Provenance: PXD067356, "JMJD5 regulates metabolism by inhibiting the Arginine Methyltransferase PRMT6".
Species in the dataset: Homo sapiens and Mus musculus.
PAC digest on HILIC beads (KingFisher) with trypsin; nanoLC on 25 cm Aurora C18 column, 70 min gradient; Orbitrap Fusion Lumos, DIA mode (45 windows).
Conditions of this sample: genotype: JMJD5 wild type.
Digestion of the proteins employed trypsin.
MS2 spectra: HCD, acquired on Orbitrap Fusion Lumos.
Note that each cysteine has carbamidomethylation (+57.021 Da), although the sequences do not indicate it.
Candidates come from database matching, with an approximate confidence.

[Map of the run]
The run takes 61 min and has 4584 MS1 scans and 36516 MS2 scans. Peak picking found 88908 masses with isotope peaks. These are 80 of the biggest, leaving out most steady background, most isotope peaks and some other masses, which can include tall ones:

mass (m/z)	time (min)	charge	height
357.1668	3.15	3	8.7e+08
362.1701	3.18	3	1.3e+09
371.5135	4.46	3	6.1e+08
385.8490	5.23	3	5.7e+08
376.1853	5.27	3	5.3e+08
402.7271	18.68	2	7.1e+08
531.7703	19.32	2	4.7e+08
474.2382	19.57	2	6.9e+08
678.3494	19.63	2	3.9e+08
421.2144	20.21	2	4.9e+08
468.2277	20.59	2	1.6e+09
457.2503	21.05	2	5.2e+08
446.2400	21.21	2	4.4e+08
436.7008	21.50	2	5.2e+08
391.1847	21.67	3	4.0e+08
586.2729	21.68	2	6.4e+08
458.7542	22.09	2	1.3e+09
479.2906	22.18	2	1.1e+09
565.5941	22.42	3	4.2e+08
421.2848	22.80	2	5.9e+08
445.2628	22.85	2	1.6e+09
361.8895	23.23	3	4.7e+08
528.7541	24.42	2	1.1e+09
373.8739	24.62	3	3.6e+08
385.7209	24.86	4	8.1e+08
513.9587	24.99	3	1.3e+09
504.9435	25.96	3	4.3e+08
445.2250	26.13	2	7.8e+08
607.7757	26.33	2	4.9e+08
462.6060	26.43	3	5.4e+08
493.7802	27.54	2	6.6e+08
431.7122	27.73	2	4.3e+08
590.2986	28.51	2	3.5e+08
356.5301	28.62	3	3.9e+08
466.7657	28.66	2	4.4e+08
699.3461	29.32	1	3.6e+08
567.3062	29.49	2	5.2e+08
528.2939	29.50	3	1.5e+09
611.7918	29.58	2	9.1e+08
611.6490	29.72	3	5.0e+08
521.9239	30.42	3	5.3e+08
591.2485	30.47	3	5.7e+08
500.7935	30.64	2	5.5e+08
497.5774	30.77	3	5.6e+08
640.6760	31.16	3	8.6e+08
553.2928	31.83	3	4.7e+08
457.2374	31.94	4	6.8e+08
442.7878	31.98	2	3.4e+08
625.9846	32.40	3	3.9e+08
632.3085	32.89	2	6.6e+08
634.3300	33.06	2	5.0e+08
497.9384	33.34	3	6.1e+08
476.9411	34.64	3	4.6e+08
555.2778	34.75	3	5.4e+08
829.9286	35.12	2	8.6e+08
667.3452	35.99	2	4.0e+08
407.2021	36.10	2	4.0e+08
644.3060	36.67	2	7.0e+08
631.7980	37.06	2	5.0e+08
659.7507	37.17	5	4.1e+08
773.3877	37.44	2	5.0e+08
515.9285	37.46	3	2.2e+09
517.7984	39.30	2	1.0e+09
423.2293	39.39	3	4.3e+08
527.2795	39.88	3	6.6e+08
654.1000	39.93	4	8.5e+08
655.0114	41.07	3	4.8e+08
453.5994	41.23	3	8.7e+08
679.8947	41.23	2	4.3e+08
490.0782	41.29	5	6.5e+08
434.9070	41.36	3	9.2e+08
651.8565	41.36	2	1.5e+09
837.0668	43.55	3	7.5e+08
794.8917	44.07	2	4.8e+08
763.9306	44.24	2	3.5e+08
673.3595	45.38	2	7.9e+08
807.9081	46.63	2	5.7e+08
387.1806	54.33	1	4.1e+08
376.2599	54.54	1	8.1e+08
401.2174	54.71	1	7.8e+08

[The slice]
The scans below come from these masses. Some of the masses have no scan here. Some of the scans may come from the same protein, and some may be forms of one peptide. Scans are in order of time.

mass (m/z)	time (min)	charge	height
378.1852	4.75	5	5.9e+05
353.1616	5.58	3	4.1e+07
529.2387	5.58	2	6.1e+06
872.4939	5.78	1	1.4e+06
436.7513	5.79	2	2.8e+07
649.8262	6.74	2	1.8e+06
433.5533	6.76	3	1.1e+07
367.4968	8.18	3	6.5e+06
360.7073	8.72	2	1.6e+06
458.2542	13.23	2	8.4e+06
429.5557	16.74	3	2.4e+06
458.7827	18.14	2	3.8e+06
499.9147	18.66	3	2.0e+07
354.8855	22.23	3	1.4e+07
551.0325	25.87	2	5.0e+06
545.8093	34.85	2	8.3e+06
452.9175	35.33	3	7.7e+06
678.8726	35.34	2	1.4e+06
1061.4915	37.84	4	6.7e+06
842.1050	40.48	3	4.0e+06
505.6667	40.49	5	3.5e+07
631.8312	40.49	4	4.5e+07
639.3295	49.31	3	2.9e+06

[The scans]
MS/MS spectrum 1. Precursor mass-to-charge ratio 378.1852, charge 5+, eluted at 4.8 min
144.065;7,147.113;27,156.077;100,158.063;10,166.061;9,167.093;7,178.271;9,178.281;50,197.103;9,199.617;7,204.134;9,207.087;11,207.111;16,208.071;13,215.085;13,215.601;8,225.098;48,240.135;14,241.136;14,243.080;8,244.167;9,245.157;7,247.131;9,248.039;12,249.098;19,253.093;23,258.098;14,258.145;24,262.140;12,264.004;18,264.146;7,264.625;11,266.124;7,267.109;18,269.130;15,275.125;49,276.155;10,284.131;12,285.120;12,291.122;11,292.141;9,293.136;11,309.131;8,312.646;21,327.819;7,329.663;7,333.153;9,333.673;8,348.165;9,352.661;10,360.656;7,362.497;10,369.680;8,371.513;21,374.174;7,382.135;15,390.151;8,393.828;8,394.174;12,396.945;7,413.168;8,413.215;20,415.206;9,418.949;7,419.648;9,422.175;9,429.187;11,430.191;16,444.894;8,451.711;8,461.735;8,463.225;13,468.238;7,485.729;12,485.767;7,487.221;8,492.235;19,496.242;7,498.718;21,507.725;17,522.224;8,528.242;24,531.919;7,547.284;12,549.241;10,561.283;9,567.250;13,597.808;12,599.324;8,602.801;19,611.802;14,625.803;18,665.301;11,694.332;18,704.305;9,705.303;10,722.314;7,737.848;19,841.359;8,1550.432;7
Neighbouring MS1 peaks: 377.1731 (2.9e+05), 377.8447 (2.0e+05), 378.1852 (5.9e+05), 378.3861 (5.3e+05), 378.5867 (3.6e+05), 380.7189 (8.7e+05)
Assignments: y1 +K at 147.113, y2 +E at 276.155, y3 +H at 413.215, y3^2 at 207.111, y4 +D at 528.242, y4^2 at 264.625, y5 +H at 665.301, y5^2 at 333.153, b2 +SH at 225.098, b5^2 +RQD at 312.646, b6^2 +A at 348.165, b8^2 +AR at 461.735, b10^2 +QA at 561.283, b11^2 +T at 611.802, b13^2 +HD at 737.848, b13^3 at 492.235, y2-H2O at 258.145, b2-H2O at 207.087, b11-H2O^2 at 602.801, a2 at 197.103, DHE internal at 382.135, HDH internal at 390.151
Leading candidate: SHRQDAARQATHDHEK
Confidence in the match: 0.99

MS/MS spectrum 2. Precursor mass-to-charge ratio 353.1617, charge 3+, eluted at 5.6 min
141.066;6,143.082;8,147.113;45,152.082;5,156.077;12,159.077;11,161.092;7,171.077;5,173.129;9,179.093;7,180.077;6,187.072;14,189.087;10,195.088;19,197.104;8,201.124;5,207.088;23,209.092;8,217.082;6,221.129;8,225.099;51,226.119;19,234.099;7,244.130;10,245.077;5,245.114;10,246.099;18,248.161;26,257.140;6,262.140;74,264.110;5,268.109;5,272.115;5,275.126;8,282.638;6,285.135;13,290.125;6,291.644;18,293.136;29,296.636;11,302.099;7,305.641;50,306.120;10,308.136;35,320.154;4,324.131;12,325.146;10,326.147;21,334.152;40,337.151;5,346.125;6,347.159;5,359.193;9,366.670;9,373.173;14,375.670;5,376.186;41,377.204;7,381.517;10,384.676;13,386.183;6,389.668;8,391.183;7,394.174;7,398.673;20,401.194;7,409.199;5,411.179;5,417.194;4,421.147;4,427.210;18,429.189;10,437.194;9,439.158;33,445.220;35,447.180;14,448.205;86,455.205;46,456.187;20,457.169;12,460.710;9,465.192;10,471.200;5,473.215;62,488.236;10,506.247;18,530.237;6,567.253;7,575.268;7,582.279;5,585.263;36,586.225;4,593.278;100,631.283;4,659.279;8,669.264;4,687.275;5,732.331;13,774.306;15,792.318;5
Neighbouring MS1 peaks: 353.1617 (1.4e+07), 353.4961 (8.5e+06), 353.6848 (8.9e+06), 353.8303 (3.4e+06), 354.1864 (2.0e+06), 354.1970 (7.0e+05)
Assignments: y1 +K at 147.113, y2 +D at 262.140, y3 +E at 391.183, y4 +G at 448.205, y5 +H at 585.263, y5^2 at 293.136, y6 +F at 732.331, y6^2 at 366.670, y7^2 +T at 417.194, y8^2 +S at 460.710, b2 +HS at 225.099, b3 +T at 326.147, b4 +F at 473.215, b5^2 +H at 305.641, b6^2 +G at 334.152, b7^2 +E at 398.673, b8^2 +D at 456.187, y2-H2O at 244.130, y2-NH3 at 245.114, y3-H2O at 373.173, y5-H2O at 567.253, b2-H2O at 207.088, b3-H2O at 308.136, b4-H2O at 455.205, b5-H2O^2 at 296.636, b6-H2O^2 at 325.146, b7-H2O^2 at 389.668, b8-H2O^2 at 447.180, a2 at 197.104, a4 at 445.220, parent-H2O^3 at 347.159, GE-CO internal at 159.077, ST-CO internal at 161.092, ST-H2O internal at 171.077, GE internal at 187.072, ST internal at 189.087, HG internal at 195.088, ED-CO internal at 217.082, ED internal at 245.077, FH-CO internal at 257.140, FH internal at 285.135, GED internal at 302.099, HGE-H2O internal at 306.120, HGE internal at 324.131, TFH internal at 386.183, HGED internal at 439.158, FHGE internal at 471.200
Leading candidate: HSTFHGEDK
Confidence in the match: 0.99

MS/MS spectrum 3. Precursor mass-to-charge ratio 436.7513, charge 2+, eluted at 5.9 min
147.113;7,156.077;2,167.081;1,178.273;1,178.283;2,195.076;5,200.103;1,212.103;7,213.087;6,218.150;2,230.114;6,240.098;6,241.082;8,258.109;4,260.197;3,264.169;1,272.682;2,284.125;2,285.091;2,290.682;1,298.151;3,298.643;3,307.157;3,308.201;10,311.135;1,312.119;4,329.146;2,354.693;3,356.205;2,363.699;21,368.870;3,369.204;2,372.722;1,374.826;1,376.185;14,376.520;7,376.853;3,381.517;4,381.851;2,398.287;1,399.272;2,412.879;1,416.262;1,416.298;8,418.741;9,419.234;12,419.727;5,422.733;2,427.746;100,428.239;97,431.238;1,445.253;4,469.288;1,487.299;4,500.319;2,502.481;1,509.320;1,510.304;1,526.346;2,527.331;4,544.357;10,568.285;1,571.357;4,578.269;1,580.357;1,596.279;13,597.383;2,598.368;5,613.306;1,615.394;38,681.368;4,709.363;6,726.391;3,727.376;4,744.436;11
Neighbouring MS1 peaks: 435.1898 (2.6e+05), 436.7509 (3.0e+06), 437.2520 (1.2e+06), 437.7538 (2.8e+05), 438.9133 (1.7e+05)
Assignments: y1 +K at 147.113, y2 +L at 260.197, y3 +R at 416.298, y4 +Q at 544.357, y4^2 at 272.682, y5 +A at 615.394, y5^2 at 308.201, y6 +E at 744.436, y6^2 at 372.722, b2 +QE at 258.109, b3 +A at 329.146, b5 +QR at 613.306, b5^2 at 307.157, b6 +L at 726.391, b6^2 at 363.699, y3-H2O at 398.287, y3-NH3 at 399.272, y4-H2O at 526.346, y4-NH3 at 527.331, y4-NH3^2 at 264.169, y5-NH3 at 598.368, b2-H2O at 240.098, b2-NH3 at 241.082, b3-H2O at 311.135, b3-NH3 at 312.119, b5-NH3 at 596.279, b5-H2O^2 at 298.151, b5-NH3^2 at 298.643, b6-NH3 at 709.363, b6-H2O^2 at 354.693, a2 at 230.114, parent-H2O^2 at 427.746, parent-NH3^2 at 428.239, AQ internal at 200.103, AQR internal at 356.205, AQRL internal at 469.288
Leading candidate: QEAQRLK
Confidence in the match: 0.99

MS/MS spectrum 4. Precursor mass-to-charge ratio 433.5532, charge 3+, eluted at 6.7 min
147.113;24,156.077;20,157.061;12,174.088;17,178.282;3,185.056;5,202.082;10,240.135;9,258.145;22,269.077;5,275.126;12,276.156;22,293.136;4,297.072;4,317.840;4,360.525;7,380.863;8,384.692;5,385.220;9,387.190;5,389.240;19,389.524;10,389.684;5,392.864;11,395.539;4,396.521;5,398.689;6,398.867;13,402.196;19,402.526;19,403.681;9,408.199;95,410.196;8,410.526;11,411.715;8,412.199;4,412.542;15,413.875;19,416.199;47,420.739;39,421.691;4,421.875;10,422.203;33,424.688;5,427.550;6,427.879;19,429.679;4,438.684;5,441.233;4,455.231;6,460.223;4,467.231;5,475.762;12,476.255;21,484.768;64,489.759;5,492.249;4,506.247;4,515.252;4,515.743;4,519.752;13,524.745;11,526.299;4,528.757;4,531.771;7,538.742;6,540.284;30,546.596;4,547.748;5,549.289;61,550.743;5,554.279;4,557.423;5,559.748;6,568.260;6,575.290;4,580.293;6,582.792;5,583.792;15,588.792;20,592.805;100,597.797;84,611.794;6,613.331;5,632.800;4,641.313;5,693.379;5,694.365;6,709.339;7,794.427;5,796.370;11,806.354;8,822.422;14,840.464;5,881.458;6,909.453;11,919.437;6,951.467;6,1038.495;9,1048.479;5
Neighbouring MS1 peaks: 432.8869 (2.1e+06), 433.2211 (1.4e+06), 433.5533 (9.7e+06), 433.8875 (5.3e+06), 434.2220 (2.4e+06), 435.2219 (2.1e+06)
Assignments: y1 +K at 147.113, y2 +E at 276.156, y3 +L at 389.240, y4 +H at 526.299, y5 +S at 613.331, y6^2 +R at 385.220, y7 +A at 840.464, y7^2 at 420.739, y8^2 +Q at 484.768, y9^2 +E at 549.289, y10^2 +S at 592.805, y10^3 at 395.539, b2 +NS at 202.082, y2-H2O at 258.145, y8-H2O^2 at 475.762, y8-NH3^2 at 476.255, y9-H2O^2 at 540.284, b2-NH3 at 185.056, b10-NH3^2 at 568.260, a2 at 174.088, parent-H2O^3 at 427.550, parent-NH3^3 at 427.879
Leading candidate: NSEQARSHLEK
Confidence in the match: 0.99

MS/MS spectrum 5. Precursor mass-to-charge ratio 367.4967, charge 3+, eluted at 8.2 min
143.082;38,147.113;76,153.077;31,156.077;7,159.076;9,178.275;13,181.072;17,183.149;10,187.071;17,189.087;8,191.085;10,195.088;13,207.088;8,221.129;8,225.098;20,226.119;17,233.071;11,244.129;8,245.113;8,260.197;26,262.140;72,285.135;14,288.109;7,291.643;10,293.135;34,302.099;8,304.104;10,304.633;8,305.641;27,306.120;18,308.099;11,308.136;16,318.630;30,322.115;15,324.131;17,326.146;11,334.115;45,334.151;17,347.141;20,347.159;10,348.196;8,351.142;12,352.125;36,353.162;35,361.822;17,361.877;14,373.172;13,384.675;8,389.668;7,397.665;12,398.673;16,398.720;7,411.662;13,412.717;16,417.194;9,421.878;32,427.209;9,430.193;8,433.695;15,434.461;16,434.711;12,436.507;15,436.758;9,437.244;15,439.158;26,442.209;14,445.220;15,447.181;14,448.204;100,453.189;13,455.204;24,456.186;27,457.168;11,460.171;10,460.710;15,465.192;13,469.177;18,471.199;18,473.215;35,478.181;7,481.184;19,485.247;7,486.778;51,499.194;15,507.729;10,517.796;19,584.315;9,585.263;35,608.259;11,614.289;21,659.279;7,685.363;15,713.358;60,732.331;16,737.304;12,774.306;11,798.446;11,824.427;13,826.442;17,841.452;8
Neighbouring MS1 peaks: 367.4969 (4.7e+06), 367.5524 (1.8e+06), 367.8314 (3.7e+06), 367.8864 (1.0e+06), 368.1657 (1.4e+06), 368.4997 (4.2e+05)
Relative to scan 2, this peptide measures about 43.00 Da heavier. Recurring here: that scan's y1, y2, y4, y5, y5^2, y6, y7^2 and y8^2.
Assignments: y1 +K at 147.113, y2 +D at 262.140, y4 +GE at 448.204, y5 +H at 585.263, y5^2 at 293.135, y6 +F at 732.331, y7^2 +T at 417.194, y8^2 +S at 460.710, b1 +[Carbamyl]-H at 181.072, y2-H2O at 244.129, y2-NH3 at 245.113, y3-H2O at 373.172, y4-H2O at 430.193, b3-H2O at 351.142, a1 at 153.077, parent-NH3^3 at 361.822, GED internal at 302.099, HGE-H2O internal at 306.120, HGE internal at 324.131, HGED internal at 439.158, FHGE internal at 471.199, STFH internal at 473.215
Leading candidate: [Carbamyl]-HSTFHGEDK
Confidence in the match: 0.80
Also possible: other (0.20)

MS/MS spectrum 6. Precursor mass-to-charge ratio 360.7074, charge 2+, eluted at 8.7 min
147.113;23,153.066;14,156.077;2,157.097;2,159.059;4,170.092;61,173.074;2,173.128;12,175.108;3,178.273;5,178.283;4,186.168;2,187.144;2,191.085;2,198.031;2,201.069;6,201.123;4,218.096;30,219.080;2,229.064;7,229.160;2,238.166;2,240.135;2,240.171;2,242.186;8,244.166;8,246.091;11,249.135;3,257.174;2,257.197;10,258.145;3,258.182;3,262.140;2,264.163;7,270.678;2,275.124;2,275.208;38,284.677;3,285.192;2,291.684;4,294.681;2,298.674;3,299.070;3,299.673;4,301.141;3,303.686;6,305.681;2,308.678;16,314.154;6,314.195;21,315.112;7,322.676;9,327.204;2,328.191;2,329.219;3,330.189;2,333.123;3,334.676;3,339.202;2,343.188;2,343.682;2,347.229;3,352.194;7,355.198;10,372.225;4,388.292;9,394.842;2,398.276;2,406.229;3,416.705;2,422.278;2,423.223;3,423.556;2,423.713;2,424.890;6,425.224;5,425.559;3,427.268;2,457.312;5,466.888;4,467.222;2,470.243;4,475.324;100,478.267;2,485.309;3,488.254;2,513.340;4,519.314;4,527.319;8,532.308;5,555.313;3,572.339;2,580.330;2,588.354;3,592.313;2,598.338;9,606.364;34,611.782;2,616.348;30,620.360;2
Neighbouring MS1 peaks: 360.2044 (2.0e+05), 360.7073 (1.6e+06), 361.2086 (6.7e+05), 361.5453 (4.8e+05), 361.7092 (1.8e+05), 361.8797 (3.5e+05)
Assignments: nothing assigned
Leading candidate: unknown

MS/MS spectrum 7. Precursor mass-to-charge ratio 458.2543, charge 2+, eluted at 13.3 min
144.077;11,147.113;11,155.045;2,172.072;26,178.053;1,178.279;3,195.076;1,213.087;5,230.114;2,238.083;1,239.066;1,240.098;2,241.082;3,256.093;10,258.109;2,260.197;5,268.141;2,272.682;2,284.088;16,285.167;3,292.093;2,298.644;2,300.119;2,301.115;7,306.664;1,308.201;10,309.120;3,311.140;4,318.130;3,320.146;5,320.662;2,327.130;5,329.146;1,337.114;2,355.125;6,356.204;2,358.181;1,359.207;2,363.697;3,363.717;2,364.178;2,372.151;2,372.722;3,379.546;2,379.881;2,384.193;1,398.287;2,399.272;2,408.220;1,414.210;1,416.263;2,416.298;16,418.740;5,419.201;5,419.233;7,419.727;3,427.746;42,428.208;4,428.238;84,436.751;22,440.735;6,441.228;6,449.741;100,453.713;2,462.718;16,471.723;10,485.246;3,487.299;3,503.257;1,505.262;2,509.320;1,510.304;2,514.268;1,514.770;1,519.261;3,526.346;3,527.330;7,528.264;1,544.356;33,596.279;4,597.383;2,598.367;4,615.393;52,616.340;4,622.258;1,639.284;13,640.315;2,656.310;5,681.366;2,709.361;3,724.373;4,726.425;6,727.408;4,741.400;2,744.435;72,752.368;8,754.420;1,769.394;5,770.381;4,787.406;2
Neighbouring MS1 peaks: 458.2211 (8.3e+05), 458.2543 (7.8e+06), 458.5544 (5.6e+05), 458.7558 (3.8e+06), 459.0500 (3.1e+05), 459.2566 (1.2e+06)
Relative to scan 3, this peptide measures about 43.01 Da heavier. Shared peaks include scan 3's y2, y3, y4, y4^2, y5, y5^2, y6 and y6^2. Moved by the same mass: scan 3's b2 to 301.115, b3 to 372.151, b5 to 656.310, b6 to 769.394.
Assignments: y1 +K at 147.113, y2 +L at 260.197, y3 +R at 416.298, y4 +Q at 544.356, y4^2 at 272.682, y5 +A at 615.393, y5^2 at 308.201, y6 +E at 744.435, y6^2 at 372.722, b1 +[Carbamyl]-Q at 172.072, b2 +E at 301.115, b3 +A at 372.151, b5 +QR at 656.310, b6 +L at 769.394, y3-H2O at 398.287, y3-NH3 at 399.272, y4-H2O at 526.346, y4-NH3 at 527.330, y5-NH3 at 598.367, y6-H2O at 726.425, y6-NH3 at 727.408, y6-H2O^2 at 363.717, b2-NH3 at 284.088, b3-NH3 at 355.125, b5-NH3 at 639.284, b5-NH3^2 at 320.146, b6-NH3 at 752.368, a1 at 144.077, a6 at 741.400, parent-NH3^2 at 449.741, QR internal at 285.167, EAQ internal at 329.146, AQR internal at 356.204, EAQR internal at 485.246
Leading candidate: [Carbamyl]-QEAQRLK
Confidence in the match: 0.85
Also possible: other (0.15)

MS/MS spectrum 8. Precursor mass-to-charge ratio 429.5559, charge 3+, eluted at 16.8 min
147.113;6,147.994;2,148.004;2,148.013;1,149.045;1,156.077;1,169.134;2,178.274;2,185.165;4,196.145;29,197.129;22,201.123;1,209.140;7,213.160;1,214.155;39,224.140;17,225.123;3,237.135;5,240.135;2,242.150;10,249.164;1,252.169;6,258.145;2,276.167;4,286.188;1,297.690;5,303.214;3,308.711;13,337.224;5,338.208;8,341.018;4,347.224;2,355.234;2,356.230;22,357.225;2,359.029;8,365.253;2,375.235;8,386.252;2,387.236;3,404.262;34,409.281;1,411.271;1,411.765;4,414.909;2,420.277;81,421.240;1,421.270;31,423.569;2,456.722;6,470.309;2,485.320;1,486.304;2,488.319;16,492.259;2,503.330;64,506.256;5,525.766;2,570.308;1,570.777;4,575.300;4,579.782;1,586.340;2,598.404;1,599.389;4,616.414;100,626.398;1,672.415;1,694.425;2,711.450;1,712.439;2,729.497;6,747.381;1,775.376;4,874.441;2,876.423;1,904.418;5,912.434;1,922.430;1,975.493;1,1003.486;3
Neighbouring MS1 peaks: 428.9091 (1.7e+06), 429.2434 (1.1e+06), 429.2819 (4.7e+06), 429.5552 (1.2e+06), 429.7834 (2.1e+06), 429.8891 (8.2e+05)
Assignments: y1 +K at 147.113, y9^2 at 525.766, y10^2 +V at 575.300, b2 +HV at 237.135, b8 at 912.434, b8^2 at 456.722, b9^2 +V at 506.256, b10^2 +E at 570.777, y2-H2O at 258.145, a2 at 209.140
Leading candidate: HVESMRTAVEK
Confidence in the match: 0.90

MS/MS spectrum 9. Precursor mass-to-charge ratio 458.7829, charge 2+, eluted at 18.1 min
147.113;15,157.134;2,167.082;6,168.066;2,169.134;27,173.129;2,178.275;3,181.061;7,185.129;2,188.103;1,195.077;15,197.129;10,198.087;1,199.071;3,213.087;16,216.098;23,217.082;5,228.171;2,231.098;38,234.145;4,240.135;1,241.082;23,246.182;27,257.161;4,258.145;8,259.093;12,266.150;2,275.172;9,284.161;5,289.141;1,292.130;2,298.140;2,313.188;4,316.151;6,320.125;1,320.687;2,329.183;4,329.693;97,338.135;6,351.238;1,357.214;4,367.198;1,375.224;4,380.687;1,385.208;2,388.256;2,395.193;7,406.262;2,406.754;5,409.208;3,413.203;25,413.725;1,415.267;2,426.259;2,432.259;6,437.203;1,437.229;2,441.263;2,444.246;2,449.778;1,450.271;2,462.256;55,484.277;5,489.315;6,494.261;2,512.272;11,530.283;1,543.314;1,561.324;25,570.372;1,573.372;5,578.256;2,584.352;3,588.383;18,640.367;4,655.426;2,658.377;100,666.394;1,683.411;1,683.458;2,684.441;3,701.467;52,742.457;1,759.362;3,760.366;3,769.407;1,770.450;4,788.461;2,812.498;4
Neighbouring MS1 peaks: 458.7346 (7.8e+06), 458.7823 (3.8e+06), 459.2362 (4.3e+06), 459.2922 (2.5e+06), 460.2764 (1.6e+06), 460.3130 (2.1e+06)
Assignments: y1 +K at 147.113, y2 +S at 234.145, y4 +RV at 489.315, y5 +V at 588.383, y6 +L at 701.467, y6^2 at 351.238, y7^2 +Q at 415.267, b2 +SQ at 216.098, b3 +L at 329.183, b5 +VR at 584.352, b7 +VS at 770.450, y5-H2O at 570.372, y6-H2O at 683.458, y6-NH3 at 684.441, y7-NH3 at 812.498, y7-H2O^2 at 406.262, y7-NH3^2 at 406.754, b2-H2O at 198.087, b2-NH3 at 199.071, b6-NH3 at 666.394, a2 at 188.103, a7 at 742.457, parent-H2O^2 at 449.778, parent-NH3^2 at 450.271
Leading candidate: SQLVRVSK
Confidence in the match: 0.99
Apparently also in the isolation window: EEPVSEVK (2+), giving y2 at 246.182, b2 at 259.093, y3 at 375.224, y4 at 462.256, y5 at 561.324, y6 at 658.377

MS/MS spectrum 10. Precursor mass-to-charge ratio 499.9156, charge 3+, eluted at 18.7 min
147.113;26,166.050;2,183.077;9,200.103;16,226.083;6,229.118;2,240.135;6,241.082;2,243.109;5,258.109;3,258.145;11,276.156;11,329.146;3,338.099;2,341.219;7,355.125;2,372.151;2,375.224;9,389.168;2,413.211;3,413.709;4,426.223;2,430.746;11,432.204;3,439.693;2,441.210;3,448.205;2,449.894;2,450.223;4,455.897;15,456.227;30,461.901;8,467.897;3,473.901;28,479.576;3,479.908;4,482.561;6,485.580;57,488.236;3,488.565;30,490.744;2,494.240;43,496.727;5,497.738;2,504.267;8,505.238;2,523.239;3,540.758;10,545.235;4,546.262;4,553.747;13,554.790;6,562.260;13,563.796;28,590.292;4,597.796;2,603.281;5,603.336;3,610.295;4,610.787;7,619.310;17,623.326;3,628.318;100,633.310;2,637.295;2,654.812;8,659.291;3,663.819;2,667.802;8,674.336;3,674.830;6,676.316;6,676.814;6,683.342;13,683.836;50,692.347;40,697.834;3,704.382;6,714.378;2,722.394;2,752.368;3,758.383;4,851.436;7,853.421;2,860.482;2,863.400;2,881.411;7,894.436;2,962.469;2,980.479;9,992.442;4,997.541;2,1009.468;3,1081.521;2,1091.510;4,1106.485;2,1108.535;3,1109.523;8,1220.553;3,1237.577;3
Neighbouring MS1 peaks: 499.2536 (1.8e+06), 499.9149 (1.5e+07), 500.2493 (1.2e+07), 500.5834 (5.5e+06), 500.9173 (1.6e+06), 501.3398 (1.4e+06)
Assignments: y1 +K at 147.113, y2 +E at 276.156, y3 +V at 375.224, y4 +E at 504.267, y5 +V at 603.336, y6 +T at 704.382, y7 +R at 860.482, y7^2 at 430.746, y8 +H at 997.541, y9^2 +E at 563.796, y10^2 +E at 628.318, y11^2 +Q at 692.347, y11^3 at 461.901, b2 +[Carbamyl]-AQ at 243.109, b3 +E at 372.151, b7^2 at 448.205, b8^2 +V at 497.738, b9^2 +E at 562.260, b11^2 +VE at 676.316, y2-H2O at 258.145, y9-H2O^2 at 554.790, y10-H2O^2 at 619.310, y11-H2O^2 at 683.342, y11-NH3^2 at 683.836, b2-NH3 at 226.083, b3-NH3 at 355.125, b6-NH3^2 at 389.168, b7-NH3^2 at 439.693, b9-NH3 at 1106.485, b9-NH3^2 at 553.747, b10-NH3^2 at 603.281, b11-NH3^2 at 667.802, parent-NH3^3 at 494.240, VE internal at 229.118, QE internal at 258.109, b11^2 isotope at 676.814
Leading candidate: [Carbamyl]-AQEEHRTVEVEK
Confidence in the match: 0.80
Also possible: other (0.20)

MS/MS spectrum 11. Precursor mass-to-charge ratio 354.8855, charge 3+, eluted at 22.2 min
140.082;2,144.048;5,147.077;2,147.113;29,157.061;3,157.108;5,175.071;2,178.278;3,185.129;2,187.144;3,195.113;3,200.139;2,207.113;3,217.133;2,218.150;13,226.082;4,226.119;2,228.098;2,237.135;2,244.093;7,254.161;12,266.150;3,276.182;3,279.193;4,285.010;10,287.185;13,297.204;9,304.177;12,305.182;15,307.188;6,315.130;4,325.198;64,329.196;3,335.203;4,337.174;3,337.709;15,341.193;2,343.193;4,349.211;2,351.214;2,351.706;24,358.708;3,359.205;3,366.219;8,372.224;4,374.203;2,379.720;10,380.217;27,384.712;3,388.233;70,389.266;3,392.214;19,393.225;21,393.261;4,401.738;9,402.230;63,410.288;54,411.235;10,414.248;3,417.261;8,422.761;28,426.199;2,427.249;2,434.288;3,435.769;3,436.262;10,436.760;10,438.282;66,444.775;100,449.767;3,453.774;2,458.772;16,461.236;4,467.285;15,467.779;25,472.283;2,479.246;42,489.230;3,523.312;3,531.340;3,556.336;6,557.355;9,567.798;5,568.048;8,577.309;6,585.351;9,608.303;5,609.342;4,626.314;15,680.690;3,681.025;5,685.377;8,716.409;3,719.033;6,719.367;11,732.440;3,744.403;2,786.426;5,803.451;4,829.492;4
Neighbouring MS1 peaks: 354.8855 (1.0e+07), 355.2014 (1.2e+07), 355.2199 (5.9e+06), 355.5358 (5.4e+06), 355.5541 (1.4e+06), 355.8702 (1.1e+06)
Assignments: y1 +K at 147.113, y7^2 at 453.774, b2 +RF at 304.177, b3 +L at 417.261, b4^2 +R at 287.185, b5^2 +E at 351.706, b6 +T at 803.451, b6^2 at 402.230, b7^2 +L at 458.772, y4-NH3^2 at 237.135, b4-NH3 at 556.336, b5-NH3 at 685.377, b5-NH3^2 at 343.193, b6-NH3 at 786.426, b6-H2O^2 at 393.225, b7-H2O^2 at 449.767, a2 at 276.182, a3 at 389.266, parent-NH3^3 at 349.211
Leading candidate: RFLRETLK
Confidence in the match: 0.99

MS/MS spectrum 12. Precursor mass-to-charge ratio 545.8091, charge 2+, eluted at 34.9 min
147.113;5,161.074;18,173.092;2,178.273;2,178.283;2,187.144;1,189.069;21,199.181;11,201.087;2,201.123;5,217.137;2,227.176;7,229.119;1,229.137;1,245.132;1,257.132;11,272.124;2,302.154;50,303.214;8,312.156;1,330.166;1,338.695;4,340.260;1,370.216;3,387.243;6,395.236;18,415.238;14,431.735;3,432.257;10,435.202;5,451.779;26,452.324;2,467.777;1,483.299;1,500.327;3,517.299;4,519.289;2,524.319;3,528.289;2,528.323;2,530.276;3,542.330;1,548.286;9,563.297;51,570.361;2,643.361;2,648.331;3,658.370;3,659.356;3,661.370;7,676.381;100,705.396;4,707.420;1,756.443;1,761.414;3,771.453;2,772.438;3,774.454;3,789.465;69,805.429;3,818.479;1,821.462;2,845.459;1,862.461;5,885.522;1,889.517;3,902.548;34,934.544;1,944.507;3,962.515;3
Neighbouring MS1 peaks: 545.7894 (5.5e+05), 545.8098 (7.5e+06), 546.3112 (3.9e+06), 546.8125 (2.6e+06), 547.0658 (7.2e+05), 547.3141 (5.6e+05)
Assignments: y1 +K at 147.113, y2 +R at 303.214, y3 +E at 432.257, y4 +M at 563.297, y5 +L at 676.381, y5^2 at 338.695, y6 +L at 789.465, y6^2 at 395.236, y7 +L at 902.548, y7^2 at 451.779, y8^2 +M at 517.299, b2 +GM at 189.069, b3 +L at 302.154, b4 +L at 415.238, b5 +L at 528.323, b6 +M at 659.356, b8 +ER at 944.507, y5-H2O at 658.370, y6-H2O at 771.453, y6-NH3 at 772.438, y7-NH3 at 885.522, a2 at 161.074, a4 at 387.243, a5 at 500.327, LL-CO internal at 199.181, ML-CO internal at 217.137, LL internal at 227.176, ML internal at 245.132, LLL internal at 340.260, LMER internal at 530.276
Leading candidate: GMLLLMERK
Confidence in the match: 0.99
Apparently also in the isolation window: AEAISLQMVK (2+), giving b2 at 201.087, b3 at 272.124, y6 at 705.396, y7 at 818.479, y8 at 889.517

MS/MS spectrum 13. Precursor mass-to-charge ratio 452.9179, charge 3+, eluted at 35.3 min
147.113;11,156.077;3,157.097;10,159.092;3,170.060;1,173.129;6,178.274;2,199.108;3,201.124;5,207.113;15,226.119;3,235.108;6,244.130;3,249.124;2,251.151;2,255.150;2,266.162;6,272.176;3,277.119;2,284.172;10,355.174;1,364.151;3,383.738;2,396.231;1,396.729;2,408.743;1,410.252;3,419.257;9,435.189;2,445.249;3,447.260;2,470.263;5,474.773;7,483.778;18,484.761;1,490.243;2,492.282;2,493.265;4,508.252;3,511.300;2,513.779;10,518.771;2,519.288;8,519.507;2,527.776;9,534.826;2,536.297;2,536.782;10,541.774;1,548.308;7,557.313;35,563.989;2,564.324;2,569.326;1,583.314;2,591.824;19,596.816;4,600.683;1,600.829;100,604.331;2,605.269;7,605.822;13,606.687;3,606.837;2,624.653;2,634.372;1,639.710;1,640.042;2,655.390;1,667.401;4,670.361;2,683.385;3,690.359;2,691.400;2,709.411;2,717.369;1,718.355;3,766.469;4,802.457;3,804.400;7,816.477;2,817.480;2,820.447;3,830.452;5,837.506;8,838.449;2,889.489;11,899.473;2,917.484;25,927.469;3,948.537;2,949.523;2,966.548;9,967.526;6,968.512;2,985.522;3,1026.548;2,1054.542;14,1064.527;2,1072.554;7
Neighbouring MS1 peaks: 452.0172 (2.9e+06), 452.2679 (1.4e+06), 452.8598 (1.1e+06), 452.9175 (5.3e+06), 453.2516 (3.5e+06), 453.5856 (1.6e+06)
Assignments: y1 +K at 147.113, y2 +H at 284.172, y4 +NI at 511.300, y5 +R at 667.401, y6 +V at 766.469, y6^2 at 383.738, y7 +A at 837.506, y7^2 at 419.257, y8 +E at 966.548, y8^2 at 483.778, y9^2 +F at 557.313, y10^2 +S at 600.829, b1 +[Carbamyl]-L at 157.097, b2 +S at 244.130, b10^2 at 605.822, y2-H2O at 266.162, y8-H2O at 948.537, y8-NH3 at 949.523, y8-H2O^2 at 474.773, y9-H2O^2 at 548.308, y10-H2O^2 at 591.824, b2-H2O at 226.119, b10-H2O^2 at 596.816, SF-CO internal at 207.113, SF internal at 235.108, FE-CO internal at 249.124, IH internal at 251.151, FE internal at 277.119, SFE internal at 364.151, SFEA internal at 435.189
Leading candidate: [Carbamyl]-LSFEAVRNIHK
Confidence in the match: 0.85
Also possible: other (0.15)

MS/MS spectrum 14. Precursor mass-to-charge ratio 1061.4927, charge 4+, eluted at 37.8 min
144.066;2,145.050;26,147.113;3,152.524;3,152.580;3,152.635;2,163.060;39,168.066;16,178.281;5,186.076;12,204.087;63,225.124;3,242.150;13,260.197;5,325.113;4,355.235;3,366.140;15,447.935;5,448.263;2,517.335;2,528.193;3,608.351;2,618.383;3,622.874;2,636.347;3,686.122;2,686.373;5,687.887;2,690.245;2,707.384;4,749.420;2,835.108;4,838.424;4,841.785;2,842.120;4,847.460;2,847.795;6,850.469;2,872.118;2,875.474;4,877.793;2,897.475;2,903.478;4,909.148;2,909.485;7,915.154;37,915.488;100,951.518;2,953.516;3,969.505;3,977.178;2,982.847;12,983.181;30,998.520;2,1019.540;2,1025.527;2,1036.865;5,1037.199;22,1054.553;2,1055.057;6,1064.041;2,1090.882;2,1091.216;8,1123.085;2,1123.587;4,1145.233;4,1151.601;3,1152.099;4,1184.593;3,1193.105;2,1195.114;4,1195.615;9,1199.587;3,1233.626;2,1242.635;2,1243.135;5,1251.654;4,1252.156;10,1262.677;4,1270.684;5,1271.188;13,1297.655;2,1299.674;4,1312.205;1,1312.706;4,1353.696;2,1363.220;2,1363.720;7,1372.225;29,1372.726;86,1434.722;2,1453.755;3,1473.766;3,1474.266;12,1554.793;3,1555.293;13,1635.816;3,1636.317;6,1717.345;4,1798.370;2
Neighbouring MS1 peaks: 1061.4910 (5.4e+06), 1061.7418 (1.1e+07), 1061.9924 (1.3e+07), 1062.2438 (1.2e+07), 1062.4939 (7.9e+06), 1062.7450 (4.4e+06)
Assignments: y1 +K at 147.113, y2 +L at 260.197, y5 +GTV at 517.335, y6 +T at 618.383, y7 +M at 749.420, y8 +T at 850.469, y9 +T at 951.518, b2 +LQ at 242.150, b3 +L at 355.235, b6 +SGH at 636.347, b7 +A at 707.384, b8 +M at 838.424, b13^2 at 687.887, b2-NH3 at 225.124, a6 at 608.351, HexNAc fragment oxonium at 144.066, HexNAc-2H2O oxonium at 168.066, HexNAc-H2O oxonium at 186.076, HexNAc oxonium at 204.087, HexHexNAc oxonium at 366.140, Hex2HexNAc oxonium at 528.193, Y0^3 at 847.460, Y1^3 at 915.154, Y2^3 at 982.847, Y3^3 at 1036.865, Y4^3 at 1090.882, Y0^2 at 1270.684, Y1^2 at 1372.225, Y2^2 at 1473.766, Y3^2 at 1554.793, Y4^2 at 1635.816, Y1^3 isotope at 915.488, Y2^3 isotope at 983.181, Y0^2 isotope at 1271.188, Y1^2 isotope at 1372.726, Y4^2 isotope at 1636.317
Leading candidate: LQLSGHAMPRLAVTN[Glycan:HexNAc2Hex8]TTMTGTVLK
Confidence in the match: 0.90

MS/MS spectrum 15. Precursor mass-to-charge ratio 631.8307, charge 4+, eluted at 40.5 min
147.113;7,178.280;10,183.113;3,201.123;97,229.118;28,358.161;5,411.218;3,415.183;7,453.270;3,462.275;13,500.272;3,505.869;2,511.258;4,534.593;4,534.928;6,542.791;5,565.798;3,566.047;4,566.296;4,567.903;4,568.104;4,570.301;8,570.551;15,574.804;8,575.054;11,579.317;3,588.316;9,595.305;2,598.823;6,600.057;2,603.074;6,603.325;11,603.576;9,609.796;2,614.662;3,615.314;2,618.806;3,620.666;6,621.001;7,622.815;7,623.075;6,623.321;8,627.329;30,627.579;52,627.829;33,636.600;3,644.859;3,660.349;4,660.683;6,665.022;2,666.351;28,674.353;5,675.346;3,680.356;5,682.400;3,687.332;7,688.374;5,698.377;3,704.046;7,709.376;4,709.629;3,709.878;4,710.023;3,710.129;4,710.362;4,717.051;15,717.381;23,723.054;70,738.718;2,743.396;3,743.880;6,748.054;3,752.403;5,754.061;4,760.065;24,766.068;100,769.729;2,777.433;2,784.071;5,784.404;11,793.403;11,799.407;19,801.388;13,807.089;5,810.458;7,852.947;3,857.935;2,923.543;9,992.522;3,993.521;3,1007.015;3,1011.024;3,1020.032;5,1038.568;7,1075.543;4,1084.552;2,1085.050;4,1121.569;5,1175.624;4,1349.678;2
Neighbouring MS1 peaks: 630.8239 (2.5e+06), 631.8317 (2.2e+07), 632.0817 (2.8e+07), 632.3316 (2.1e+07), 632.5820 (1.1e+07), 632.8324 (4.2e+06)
Assignments: y1 +K at 147.113, y5 at 682.400, y6 +Q at 810.458, y7 +L at 923.543, y7^2 at 462.275, y8 +D at 1038.568, y9 +H at 1175.624, y9^2 at 588.316, y10^2 +L at 644.859, y11^2 +S at 688.374, y12^2 +Q at 752.403, y15^3 +RAE at 620.666, y16^3 +H at 666.351, y17^3 +L at 704.046, y18^3 +G at 723.054, y19^3 +E at 766.068, y19^4 at 574.804, y20^4 +L at 603.074, b2 +DL at 229.118, b3 +E at 358.161, b4 +G at 415.183, b7^2 +LHR at 411.218, b9^2 +AE at 511.258, b11^2 +QS at 618.806, b12 +L at 1349.678, b12^2 at 675.346, b13^2 +H at 743.880, b14^2 +D at 801.388, b14^3 at 534.593, b15^2 +L at 857.935, b18^3 +QER at 710.023, b20^3 +LH at 793.403, y7-H2O^2 at 453.270, y9-H2O^2 at 579.317, y12-H2O^2 at 743.396, b11-H2O^2 at 609.796, a2 at 201.123, parent-H2O^4 at 627.329, parent-NH3^4 at 627.579, b14^3 isotope at 534.928, y19^4 isotope at 575.054, y20^4 isotope at 603.325, y20^4 2nd isotope at 603.576, y15^3 isotope at 621.001, parent-NH3^4 isotope at 627.829, b18^3 isotope at 710.362
Leading candidate: DLEGLHRAEQSLHDLQERLHK
Confidence in the match: 0.99

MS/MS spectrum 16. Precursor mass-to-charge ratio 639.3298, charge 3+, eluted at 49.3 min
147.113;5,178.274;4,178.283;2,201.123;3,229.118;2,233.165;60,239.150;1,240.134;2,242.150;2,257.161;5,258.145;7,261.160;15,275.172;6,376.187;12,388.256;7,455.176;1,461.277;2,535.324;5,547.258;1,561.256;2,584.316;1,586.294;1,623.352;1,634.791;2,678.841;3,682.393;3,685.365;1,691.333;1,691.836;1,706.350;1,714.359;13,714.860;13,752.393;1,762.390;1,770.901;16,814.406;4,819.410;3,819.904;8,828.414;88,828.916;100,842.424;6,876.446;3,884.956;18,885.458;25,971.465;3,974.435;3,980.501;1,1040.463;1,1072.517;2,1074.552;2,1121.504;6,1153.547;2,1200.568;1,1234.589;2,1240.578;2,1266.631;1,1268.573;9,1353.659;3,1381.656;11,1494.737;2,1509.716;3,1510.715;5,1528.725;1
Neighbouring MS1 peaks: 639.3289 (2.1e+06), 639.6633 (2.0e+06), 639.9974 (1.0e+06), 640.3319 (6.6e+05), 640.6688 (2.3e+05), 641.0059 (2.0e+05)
Assignments: y1 +K at 147.113, y2 +Q at 275.172, y3 +L at 388.256, y4 +F at 535.324, y5 +F at 682.393, y6 +C at 842.424, y7 +E at 971.465, y8 +T at 1072.517, y9 +Q at 1200.568, y10^2 +R at 678.841, y11^2 +A at 714.359, y12^2 +I at 770.901, y13^2 +D at 828.414, y14^2 +L at 884.956, b2 +FL at 261.160, b3 +D at 376.187, b9 at 1074.552, b10 +C at 1234.589, b11 +F at 1381.656, b11^2 at 691.333, b12 +F at 1528.725, y2-H2O at 257.161, y2-NH3 at 258.145, y12-NH3^2 at 762.390, y13-H2O^2 at 819.410, y13-NH3^2 at 819.904, b12-H2O at 1510.715, a2 at 233.165, a11 at 1353.659, LD-CO internal at 201.123, LD internal at 229.118, LQ internal at 242.150, CFF internal at 455.176, b11^2 isotope at 691.836, y11^2 isotope at 714.860, y13^2 isotope at 828.916, y14^2 isotope at 885.458
Leading candidate: FLDIARQTECFFLQK
Confidence in the match: 0.99

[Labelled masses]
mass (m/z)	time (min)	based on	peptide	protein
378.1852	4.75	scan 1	SHRQDAARQATHDHEK	HMG20A
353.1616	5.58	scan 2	HSTFHGEDK	STIM1
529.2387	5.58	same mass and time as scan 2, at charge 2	HSTFHGEDK	STIM1
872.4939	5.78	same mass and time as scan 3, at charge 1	QEAQRLK	STIM1 (or a close relative)
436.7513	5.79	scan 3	QEAQRLK	STIM1 (or a close relative)
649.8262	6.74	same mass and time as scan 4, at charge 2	NSEQARSHLEK	MAU2
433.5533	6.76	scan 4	NSEQARSHLEK	MAU2
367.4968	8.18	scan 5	[Carbamyl]-HSTFHGEDK (uncertain)	STIM1, if the peptide is right
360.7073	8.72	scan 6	unassigned	-
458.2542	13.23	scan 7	[Carbamyl]-QEAQRLK	STIM1 (or a close relative)
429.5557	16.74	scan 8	HVESMRTAVEK	HMG20A
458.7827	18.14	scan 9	SQLVRVSK	NUP85
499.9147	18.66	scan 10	[Carbamyl]-AQEEHRTVEVEK (uncertain)	STIM1, if the peptide is right
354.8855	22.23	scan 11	RFLRETLK	MAU2
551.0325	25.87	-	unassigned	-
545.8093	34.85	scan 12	GMLLLMERK	MAU2
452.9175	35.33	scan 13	[Carbamyl]-LSFEAVRNIHK	STIM1
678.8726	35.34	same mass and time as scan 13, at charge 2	[Carbamyl]-LSFEAVRNIHK	STIM1
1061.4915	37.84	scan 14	LQLSGHAMPRLAVTN[Glycan:HexNAc2Hex8]TTMTGTVLK	STIM1
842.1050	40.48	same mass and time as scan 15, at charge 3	DLEGLHRAEQSLHDLQERLHK	STIM1
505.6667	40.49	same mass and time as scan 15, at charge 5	DLEGLHRAEQSLHDLQERLHK	STIM1
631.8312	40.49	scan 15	DLEGLHRAEQSLHDLQERLHK	STIM1
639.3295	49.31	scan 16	FLDIARQTECFFLQK	MED28

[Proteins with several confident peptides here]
- Scans 1 and 8: 2 peptides of High mobility group protein 20A (HMG20A, Q9NP66). These scans cover residues 191-206 and 256-266 of its 347 residues.
- Scans 2, 3, 7, 13, 14 and 15: 5 peptides of Stromal interaction molecule 1 (STIM1, Q13586). These scans cover residues 63-73, 105-113, 157-180, 247-267 and 295-301 of its 685 residues. 1 of the peptides could also come from a close relative. Scans 5 and 10 may belong here too.
- Scans 4, 11 and 12: 3 peptides of MAU2 chromatid cohesion factor homolog (MAU2, Q9Y6X3). These scans cover residues 81-91, 192-200 and 480-487 of its 613 residues.